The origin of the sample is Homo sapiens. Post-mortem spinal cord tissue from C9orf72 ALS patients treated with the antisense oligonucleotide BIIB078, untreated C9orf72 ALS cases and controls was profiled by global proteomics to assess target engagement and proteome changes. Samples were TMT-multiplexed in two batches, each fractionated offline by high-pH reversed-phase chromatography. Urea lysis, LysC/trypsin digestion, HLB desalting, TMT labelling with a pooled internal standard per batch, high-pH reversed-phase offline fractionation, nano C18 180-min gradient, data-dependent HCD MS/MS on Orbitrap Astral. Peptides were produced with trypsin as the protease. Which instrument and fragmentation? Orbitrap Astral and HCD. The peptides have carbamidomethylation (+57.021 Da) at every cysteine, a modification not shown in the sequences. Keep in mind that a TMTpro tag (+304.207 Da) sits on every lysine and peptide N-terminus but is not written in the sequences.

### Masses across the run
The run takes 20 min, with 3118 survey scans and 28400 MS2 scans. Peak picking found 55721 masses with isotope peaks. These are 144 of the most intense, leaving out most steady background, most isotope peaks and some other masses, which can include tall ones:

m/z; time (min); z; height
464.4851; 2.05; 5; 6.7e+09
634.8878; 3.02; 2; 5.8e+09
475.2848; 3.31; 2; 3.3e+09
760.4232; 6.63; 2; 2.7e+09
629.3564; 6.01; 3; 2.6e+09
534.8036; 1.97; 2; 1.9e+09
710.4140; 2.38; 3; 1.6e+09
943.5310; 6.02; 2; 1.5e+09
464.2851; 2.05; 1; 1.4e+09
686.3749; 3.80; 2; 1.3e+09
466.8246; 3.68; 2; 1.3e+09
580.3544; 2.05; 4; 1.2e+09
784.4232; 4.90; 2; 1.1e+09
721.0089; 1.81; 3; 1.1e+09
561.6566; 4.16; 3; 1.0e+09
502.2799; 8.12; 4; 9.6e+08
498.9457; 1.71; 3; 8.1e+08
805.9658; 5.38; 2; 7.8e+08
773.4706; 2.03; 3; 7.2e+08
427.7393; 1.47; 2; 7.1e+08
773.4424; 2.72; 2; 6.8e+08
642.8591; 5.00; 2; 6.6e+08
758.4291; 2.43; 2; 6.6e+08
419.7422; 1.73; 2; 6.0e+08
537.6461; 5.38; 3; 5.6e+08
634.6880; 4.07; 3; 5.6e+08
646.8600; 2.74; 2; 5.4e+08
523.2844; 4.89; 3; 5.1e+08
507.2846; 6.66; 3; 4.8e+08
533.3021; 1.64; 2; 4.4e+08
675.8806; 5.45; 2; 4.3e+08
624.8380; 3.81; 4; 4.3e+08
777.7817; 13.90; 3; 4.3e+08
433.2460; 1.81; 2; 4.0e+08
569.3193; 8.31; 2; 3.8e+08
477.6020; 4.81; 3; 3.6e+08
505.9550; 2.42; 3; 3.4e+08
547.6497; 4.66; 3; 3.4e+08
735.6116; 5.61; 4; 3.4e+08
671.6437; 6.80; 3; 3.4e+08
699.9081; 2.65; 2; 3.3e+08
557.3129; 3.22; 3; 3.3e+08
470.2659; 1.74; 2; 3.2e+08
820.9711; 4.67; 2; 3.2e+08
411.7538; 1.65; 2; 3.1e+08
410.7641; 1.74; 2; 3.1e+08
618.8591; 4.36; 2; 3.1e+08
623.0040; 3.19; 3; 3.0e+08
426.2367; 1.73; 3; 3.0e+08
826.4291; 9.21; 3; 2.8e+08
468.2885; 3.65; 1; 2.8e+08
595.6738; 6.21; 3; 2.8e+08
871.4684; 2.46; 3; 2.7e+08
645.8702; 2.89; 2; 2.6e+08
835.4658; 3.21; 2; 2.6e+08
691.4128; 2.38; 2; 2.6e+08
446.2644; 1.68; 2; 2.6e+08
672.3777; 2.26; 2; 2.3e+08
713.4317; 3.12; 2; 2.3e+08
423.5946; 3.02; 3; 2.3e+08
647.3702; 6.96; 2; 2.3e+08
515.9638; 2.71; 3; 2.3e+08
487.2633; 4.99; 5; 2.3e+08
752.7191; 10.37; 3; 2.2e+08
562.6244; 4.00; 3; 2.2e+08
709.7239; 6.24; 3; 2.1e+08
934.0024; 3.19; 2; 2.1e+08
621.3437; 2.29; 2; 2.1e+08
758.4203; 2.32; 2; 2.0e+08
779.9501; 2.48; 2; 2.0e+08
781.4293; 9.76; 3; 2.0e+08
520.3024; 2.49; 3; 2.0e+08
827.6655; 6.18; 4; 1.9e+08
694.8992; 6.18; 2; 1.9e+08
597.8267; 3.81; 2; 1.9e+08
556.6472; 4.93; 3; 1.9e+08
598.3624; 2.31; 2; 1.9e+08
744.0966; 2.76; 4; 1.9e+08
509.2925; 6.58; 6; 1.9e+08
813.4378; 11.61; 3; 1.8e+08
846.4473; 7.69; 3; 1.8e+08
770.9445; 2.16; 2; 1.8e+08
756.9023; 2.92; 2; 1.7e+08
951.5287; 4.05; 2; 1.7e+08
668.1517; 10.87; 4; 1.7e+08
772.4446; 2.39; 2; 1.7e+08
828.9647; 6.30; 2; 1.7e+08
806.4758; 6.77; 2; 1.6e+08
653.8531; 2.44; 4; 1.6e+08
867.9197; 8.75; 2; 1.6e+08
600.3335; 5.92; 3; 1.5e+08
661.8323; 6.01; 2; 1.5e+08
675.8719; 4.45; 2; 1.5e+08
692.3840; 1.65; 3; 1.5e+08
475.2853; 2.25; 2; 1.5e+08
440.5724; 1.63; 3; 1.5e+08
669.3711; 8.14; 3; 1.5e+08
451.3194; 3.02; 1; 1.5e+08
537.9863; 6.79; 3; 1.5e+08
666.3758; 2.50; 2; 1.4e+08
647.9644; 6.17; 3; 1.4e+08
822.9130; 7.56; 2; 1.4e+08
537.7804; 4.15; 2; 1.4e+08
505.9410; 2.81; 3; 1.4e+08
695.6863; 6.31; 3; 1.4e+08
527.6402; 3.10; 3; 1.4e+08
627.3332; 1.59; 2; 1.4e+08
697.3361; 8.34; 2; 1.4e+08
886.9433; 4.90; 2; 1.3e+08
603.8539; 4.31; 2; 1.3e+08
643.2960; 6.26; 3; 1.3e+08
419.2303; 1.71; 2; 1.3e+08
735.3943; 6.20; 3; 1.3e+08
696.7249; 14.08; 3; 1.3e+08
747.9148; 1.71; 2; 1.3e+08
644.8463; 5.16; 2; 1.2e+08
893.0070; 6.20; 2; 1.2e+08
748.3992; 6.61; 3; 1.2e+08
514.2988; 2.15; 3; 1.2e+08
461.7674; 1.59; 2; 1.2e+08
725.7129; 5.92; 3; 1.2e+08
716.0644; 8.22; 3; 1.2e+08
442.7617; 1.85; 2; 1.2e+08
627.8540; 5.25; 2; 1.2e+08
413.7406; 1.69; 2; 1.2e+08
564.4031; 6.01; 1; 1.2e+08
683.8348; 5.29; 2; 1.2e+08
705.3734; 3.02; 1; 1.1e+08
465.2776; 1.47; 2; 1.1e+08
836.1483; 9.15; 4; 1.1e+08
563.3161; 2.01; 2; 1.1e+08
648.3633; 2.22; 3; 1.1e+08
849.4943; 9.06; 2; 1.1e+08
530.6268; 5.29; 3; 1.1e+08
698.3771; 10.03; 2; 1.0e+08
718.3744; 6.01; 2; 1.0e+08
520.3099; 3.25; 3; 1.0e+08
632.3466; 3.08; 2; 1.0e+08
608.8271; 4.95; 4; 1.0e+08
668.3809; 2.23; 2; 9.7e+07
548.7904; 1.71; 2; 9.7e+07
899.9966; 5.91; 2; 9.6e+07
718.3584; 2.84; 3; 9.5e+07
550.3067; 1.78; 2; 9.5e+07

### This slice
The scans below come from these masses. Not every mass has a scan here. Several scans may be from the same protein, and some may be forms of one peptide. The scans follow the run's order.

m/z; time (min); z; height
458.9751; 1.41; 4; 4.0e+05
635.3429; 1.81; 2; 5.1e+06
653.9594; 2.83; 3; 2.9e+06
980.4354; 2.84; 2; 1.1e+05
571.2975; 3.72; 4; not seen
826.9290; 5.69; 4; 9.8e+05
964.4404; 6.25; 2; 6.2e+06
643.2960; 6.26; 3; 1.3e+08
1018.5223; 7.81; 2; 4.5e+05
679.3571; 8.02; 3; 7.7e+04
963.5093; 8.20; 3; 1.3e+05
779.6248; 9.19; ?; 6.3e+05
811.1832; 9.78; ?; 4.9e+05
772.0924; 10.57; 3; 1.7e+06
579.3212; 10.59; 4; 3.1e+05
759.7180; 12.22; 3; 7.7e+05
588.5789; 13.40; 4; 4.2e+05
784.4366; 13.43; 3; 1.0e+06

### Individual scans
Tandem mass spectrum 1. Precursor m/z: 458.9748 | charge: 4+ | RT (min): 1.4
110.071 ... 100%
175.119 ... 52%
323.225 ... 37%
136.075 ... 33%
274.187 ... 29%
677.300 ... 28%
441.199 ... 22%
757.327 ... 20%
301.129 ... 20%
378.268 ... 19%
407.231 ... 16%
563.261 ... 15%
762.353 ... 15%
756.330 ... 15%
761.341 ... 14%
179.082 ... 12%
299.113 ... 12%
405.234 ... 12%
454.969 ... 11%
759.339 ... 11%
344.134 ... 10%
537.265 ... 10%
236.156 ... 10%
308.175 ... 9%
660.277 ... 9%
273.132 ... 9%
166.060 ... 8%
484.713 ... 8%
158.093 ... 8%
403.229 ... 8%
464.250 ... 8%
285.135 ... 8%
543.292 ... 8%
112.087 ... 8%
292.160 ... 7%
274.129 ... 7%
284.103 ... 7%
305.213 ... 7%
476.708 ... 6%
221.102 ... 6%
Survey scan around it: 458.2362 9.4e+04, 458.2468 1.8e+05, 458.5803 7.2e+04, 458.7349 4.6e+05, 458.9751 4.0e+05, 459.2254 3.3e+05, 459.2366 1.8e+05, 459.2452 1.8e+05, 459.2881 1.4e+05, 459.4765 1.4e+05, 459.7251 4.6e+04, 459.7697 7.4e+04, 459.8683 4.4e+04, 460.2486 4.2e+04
Annotated peaks: nothing assigned
Assignment: unknown

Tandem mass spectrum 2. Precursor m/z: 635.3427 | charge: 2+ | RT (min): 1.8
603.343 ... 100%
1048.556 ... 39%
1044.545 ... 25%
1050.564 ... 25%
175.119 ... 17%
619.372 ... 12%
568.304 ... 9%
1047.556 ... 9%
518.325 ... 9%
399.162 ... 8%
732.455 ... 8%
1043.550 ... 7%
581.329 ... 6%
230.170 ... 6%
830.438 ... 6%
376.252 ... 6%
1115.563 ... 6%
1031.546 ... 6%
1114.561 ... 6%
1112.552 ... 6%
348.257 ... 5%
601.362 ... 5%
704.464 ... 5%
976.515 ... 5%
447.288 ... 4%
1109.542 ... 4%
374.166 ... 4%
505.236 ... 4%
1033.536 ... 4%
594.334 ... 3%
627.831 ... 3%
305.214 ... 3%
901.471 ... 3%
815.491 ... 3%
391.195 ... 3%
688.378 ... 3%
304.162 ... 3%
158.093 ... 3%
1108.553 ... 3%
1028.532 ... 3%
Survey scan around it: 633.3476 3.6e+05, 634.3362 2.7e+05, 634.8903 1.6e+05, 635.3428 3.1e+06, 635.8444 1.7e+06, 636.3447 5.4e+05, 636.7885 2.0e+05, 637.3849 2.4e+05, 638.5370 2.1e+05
Annotated peaks:
175.119 y(1)
304.162 y(2)
391.195 y(3)
376.252 b(1)
447.288 b(2)
518.325 b(3)
619.372 b(4)
732.455 b(5)
158.093 y(1)-NH3
374.166 y(3)-NH3
830.438 y(8)-CH4SO
601.362 b(4)-H2O
815.491 b(6)-CH4SO
348.257 a(1)
704.464 a(5)
603.343 p-CH4SO^2
305.214 tag ion
Assignment: AAATLM(ox)SER [99%]

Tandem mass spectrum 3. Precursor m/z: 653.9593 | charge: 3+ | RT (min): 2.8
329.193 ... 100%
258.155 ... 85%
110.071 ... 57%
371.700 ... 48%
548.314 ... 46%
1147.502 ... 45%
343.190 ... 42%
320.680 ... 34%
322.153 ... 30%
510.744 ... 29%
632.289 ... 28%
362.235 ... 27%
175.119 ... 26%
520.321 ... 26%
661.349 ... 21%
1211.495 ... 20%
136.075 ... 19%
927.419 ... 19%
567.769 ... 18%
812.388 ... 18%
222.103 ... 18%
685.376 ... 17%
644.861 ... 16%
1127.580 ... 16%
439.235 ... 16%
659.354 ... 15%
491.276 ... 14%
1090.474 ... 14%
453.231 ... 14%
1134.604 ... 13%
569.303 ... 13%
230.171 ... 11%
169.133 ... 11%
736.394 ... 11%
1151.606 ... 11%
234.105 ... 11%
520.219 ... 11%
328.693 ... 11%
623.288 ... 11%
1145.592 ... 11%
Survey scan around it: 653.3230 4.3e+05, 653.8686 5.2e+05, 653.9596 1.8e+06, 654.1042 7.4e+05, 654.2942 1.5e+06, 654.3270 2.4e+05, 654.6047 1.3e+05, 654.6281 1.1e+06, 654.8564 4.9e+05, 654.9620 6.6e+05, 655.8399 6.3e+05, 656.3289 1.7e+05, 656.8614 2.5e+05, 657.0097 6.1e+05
Annotated peaks:
175.119 y(1)
322.153 y(2)
362.235 b(1)
548.314 b(2)
685.376 b(3)
343.190 b(3)^2
371.700 b(4)^2
453.231 b(5)^2
510.744 b(6)^2
567.769 b(7)^2
632.289 b(8)^2
258.155 y(2)-CH4SO
520.219 y(4)-CH4SO
1211.495 y(10)-CH4SO
623.288 b(8)-H2O^2
520.321 a(2)
110.071 imm H
136.075 imm Y
Assignment: GWHGYDNELM(ox)DM(ox)R [99%]

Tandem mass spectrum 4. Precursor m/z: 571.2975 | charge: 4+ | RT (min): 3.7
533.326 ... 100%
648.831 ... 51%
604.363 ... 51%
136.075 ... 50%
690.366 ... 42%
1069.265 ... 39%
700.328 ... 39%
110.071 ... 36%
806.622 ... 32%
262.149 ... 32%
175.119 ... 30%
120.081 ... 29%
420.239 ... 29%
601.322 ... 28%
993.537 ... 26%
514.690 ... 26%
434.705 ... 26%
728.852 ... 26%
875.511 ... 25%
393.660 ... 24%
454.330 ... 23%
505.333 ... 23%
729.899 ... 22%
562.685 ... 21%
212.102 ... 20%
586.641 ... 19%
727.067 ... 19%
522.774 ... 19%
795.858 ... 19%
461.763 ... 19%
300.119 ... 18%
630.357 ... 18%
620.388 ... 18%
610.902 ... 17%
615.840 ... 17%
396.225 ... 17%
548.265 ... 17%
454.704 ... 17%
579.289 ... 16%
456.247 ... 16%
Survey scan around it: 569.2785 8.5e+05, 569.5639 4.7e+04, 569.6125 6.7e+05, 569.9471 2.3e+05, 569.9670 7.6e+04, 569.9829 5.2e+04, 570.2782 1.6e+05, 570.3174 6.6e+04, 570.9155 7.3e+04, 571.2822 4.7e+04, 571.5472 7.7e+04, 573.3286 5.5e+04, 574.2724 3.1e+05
Annotated peaks:
993.537 y(5)
601.322 y(7)^2
420.239 b(1)
533.326 b(2)
604.363 b(3)
505.333 a(2)
110.071 imm H
120.081 imm F
136.075 imm Y
Assignment: DLAQYDAAHHEEFK [90%]

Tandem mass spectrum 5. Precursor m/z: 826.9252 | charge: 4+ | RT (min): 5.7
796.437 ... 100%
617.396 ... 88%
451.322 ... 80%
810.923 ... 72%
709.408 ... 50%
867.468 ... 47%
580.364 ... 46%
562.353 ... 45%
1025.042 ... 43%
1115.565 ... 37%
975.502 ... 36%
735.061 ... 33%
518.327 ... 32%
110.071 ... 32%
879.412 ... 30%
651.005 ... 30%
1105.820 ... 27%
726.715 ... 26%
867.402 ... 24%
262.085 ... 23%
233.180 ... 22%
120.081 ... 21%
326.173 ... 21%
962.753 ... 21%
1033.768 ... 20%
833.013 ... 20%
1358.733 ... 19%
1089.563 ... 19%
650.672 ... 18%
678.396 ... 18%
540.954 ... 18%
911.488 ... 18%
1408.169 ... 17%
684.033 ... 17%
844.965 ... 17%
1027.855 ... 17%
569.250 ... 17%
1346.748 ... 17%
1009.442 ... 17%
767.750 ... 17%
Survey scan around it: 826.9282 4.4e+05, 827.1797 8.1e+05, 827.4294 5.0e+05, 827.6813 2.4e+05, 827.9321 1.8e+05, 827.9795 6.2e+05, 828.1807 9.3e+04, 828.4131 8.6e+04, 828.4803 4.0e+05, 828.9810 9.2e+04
Annotated peaks:
451.322 y(1)
580.364 y(2)
709.408 y(3)
796.437 y(4)
867.468 y(5)
518.327 b(3)
617.396 b(4)
1346.748 b(10)
810.923 b(12)^2
540.954 b(12)^3
975.502 b(15)^2
650.672 b(15)^3
1025.042 b(16)^2
562.353 y(2)-H2O
262.085 internal NM(ox)
326.173 internal PVE
110.071 imm H
120.081 imm F
651.005 b(15)^3 iso1
Assignment: AAAVPVEFQEHHLSEVQNM(ox)ASEEK [90%]

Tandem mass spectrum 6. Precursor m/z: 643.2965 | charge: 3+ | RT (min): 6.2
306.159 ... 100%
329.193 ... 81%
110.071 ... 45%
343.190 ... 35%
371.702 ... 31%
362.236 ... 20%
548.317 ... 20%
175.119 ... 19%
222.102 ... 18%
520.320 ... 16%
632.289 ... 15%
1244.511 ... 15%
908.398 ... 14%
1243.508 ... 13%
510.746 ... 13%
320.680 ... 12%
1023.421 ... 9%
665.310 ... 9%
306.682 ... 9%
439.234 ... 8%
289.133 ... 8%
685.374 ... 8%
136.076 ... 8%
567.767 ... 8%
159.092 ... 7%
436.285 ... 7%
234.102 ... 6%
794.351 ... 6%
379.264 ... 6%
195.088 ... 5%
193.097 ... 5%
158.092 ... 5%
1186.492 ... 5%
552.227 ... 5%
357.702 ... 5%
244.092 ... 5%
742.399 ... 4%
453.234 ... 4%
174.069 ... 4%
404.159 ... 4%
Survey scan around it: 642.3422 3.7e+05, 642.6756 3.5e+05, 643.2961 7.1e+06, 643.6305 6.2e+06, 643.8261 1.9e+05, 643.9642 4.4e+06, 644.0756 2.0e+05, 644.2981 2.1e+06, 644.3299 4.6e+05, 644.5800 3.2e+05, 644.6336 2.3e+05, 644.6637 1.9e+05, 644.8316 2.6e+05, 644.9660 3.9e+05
Against scan 3, this peptide measures about 31.99 Da lighter. Recurring here: that scan's b(3), b(3)^2, b(4)^2, b(5)^2, b(6)^2, b(7)^2, b(8)^2 and y(1).
Annotated peaks:
175.119 y(1)
306.159 y(2)
552.227 y(4)
665.310 y(5)
794.351 y(6)
908.398 y(7)
1023.421 y(8)
1186.492 y(9)
1243.508 y(10)
362.236 b(1)
548.317 b(2)
685.374 b(3)
343.190 b(3)^2
742.399 b(4)
371.702 b(4)^2
453.234 b(5)^2
510.746 b(6)^2
567.767 b(7)^2
632.289 b(8)^2
158.092 y(1)-NH3
289.133 y(2)-NH3
404.159 y(3)-NH3
520.320 a(2)
195.088 internal HG
244.092 internal NE
110.071 imm H
136.076 imm Y
159.092 imm W
1244.511 y(10) iso1
Assignment: GWHGYDNELMDMR [99%]

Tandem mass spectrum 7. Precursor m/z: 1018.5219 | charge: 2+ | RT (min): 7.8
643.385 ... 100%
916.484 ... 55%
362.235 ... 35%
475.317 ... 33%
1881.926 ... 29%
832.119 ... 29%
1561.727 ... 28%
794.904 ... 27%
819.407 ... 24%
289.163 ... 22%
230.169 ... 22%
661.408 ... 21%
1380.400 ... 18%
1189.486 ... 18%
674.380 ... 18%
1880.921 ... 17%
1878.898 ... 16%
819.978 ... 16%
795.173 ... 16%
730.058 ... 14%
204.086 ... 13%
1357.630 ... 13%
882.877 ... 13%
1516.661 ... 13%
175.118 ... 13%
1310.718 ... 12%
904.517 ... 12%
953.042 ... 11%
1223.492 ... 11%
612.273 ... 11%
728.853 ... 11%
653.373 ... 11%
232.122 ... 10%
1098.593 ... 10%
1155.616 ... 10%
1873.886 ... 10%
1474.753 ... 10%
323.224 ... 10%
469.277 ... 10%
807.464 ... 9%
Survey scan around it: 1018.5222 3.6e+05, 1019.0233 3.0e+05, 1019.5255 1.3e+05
Annotated peaks:
175.118 y(1)
643.385 y(6)
916.484 y(9)
1561.727 y(15)
362.235 b(1)
475.317 b(2)
661.408 b(3)
1357.630 y(14)-H2O
Assignment: GIWSEGADGTDINAVAR [75%] / something else [25%]

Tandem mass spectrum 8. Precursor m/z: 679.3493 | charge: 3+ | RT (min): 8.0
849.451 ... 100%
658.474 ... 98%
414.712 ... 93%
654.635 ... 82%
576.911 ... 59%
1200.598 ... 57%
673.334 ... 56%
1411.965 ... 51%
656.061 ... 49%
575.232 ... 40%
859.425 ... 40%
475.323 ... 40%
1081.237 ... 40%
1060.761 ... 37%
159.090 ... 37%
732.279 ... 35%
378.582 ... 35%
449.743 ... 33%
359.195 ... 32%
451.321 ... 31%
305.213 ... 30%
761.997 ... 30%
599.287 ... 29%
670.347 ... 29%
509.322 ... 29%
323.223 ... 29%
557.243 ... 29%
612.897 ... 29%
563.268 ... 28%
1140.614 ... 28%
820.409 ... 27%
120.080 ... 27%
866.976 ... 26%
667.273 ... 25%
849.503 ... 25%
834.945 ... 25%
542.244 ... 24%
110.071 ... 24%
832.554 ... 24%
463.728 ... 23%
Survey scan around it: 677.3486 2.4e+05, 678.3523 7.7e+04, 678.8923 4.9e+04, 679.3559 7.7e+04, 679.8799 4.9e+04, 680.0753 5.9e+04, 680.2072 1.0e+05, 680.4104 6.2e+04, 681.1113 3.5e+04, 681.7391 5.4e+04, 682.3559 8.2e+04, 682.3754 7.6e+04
Annotated peaks:
475.323 b(2)
449.743 y(9)-H2O^2
673.334 p-H2O^3
159.090 imm W
305.213 tag ion
Assignment: GIWSEGADGTDINAVAR [45%] / SDSGSTSGGSKSQSR [5%] / something else [50%]
Different peptides fit this precursor.

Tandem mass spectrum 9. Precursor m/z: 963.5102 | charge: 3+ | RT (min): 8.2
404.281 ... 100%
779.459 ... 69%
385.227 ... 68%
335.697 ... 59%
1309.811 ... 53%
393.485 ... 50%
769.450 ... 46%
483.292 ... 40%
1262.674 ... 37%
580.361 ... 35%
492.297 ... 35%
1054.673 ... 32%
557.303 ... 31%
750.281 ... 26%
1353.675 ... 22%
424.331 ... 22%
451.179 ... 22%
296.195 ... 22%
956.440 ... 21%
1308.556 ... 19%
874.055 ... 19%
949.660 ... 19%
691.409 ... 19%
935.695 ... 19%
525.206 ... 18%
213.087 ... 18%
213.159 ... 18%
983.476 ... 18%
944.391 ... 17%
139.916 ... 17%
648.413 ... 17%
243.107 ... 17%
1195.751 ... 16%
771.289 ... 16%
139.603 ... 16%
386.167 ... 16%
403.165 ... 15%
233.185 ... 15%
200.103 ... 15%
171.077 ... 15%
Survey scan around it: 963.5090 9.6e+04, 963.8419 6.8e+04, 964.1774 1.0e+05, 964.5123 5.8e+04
Annotated peaks:
580.361 y(2)
779.459 y(4)
557.303 b(2)
335.697 b(3)^2
769.450 b(4)
385.227 b(4)^2
492.297 b(6)^2
1195.751 b(8)
483.292 b(6)-H2O^2
Assignment: DHIVLTVLPDQDQSDEAQEK [90%]

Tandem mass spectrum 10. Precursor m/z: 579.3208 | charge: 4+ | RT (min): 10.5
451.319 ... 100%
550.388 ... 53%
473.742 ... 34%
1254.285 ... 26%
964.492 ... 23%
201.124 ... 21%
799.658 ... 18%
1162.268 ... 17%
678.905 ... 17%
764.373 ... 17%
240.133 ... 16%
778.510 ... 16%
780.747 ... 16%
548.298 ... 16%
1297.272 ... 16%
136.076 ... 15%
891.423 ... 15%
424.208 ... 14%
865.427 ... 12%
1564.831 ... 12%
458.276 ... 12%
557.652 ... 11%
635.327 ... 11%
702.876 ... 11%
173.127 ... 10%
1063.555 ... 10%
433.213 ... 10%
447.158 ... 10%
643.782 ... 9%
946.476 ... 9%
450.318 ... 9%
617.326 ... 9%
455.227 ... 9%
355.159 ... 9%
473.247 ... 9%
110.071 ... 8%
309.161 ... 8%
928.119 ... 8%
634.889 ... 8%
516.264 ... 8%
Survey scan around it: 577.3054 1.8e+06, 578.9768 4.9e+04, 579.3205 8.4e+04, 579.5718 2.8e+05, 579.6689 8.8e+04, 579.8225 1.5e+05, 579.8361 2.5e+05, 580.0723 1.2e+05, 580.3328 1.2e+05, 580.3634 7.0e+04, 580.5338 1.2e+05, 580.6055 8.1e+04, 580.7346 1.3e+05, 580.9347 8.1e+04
Annotated peaks:
451.319 y(1)
550.388 y(2)
778.510 y(4)
548.298 b(2)
635.327 b(3)
764.373 b(4)
865.427 b(5)
964.492 b(6)
1063.555 b(7)
617.326 b(3)-H2O
946.476 b(6)-H2O
173.127 internal TV-CO
201.124 internal TV
Assignment: ENSETVVTGSLDDLVK [99%]

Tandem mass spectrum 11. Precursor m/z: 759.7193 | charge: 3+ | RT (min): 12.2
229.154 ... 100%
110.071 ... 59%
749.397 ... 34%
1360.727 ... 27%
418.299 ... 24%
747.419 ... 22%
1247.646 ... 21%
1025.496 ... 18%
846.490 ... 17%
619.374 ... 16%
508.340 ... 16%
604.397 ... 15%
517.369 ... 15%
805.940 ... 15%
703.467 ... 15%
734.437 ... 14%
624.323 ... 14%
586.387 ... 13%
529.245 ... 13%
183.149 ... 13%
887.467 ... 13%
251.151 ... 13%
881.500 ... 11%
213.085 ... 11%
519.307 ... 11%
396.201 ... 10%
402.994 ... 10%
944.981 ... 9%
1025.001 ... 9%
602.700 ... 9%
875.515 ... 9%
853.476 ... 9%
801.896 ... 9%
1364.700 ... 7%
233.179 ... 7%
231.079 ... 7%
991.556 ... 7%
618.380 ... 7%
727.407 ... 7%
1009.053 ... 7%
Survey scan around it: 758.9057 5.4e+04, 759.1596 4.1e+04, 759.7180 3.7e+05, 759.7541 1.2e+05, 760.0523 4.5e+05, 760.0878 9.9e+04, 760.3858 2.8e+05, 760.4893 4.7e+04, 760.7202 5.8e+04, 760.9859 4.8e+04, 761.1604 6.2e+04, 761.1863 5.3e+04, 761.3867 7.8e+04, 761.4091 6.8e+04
Annotated peaks:
229.154 y(2)
418.299 b(1)
517.369 b(2)
604.397 b(3)
703.467 b(4)
875.515 b(6)
1247.646 b(9)
1360.727 b(10)
749.397 b(11)^2
805.940 b(12)^2
887.467 b(13)^2
944.981 b(14)^2
1025.001 b(15)^2
586.387 b(3)-H2O
251.151 internal IH
110.071 imm H
1025.496 b(15)^2 iso1
Assignment: IVSVGDDQEIHIYDCPI [99%]
Probable co-eluting peptide: VDVEVPDVSLEGPEGK (3+, m/z 759.75): y(2) 508.340, b(2) 519.307, b(3) 618.380, y(4) 734.437, b(4) 747.419, b(5) 846.490

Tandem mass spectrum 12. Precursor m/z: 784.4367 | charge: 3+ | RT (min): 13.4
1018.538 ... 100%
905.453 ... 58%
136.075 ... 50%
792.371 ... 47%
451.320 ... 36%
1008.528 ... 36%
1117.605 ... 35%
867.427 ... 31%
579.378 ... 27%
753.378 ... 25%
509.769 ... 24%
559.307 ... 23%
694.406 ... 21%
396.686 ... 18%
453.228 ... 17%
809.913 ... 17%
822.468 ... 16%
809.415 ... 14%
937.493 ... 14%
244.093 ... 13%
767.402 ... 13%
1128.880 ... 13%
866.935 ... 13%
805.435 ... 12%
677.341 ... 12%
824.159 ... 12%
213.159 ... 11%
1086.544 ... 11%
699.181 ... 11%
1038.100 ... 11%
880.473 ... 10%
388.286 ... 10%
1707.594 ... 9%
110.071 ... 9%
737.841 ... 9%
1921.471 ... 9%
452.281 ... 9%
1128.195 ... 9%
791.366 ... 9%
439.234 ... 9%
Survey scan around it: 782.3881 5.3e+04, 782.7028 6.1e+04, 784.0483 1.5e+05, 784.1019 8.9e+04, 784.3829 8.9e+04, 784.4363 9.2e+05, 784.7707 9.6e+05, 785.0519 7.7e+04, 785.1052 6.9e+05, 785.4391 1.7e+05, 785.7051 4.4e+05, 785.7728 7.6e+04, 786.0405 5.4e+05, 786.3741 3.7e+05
Annotated peaks:
451.320 y(1)
579.378 y(2)
694.406 y(3)
822.468 y(4)
937.493 y(5)
1008.528 y(6)
677.341 b(3)
792.371 b(4)
905.453 b(5)
1018.538 b(6)
1117.605 b(7)
805.435 y(4)-NH3
213.159 internal LV
244.093 internal QD
Assignment: EQDDLLVLLADQDQK [99%]

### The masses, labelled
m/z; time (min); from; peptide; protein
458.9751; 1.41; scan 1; unlabelled; -
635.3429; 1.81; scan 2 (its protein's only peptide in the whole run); AAATLM(ox)SER; SLC4A1 (rests on one peptide)
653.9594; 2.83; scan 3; GWHGYDNELM(ox)DM(ox)R; ENPP6
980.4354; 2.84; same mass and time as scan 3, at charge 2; GWHGYDNELM(ox)DM(ox)R; ENPP6
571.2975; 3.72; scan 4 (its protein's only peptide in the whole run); DLAQYDAAHHEEFK; NUCB1 (rests on one peptide)
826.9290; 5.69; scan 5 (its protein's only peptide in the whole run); AAAVPVEFQEHHLSEVQNM(ox)ASEEK; IDH3B (rests on one peptide)
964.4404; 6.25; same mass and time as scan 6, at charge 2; GWHGYDNELMDMR; ENPP6
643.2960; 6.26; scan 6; GWHGYDNELMDMR; ENPP6
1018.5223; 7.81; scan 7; GIWSEGADGTDINAVAR (uncertain); EML2, if the peptide is right
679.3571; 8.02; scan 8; GIWSEGADGTDINAVAR (only a guess); EML2, if the peptide is right
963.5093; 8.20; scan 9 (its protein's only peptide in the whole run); DHIVLTVLPDQDQSDEAQEK; RIOX2 (rests on one peptide)
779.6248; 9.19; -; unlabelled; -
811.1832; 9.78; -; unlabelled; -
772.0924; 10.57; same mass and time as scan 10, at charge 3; ENSETVVTGSLDDLVK; SKIC8
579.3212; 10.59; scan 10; ENSETVVTGSLDDLVK; SKIC8
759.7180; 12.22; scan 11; IVSVGDDQEIHIYDCPI; SKIC8
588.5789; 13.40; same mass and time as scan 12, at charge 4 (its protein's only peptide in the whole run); EQDDLLVLLADQDQK; USO1 (rests on one peptide)
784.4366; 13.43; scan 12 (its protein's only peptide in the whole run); EQDDLLVLLADQDQK; USO1 (rests on one peptide)

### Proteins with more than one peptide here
- Scans 10 and 11: 2 peptides of Superkiller complex protein 8 (SKIC8, Q9GZS3). These scans cover residues 30-45 and 289-305 of its 305 residues.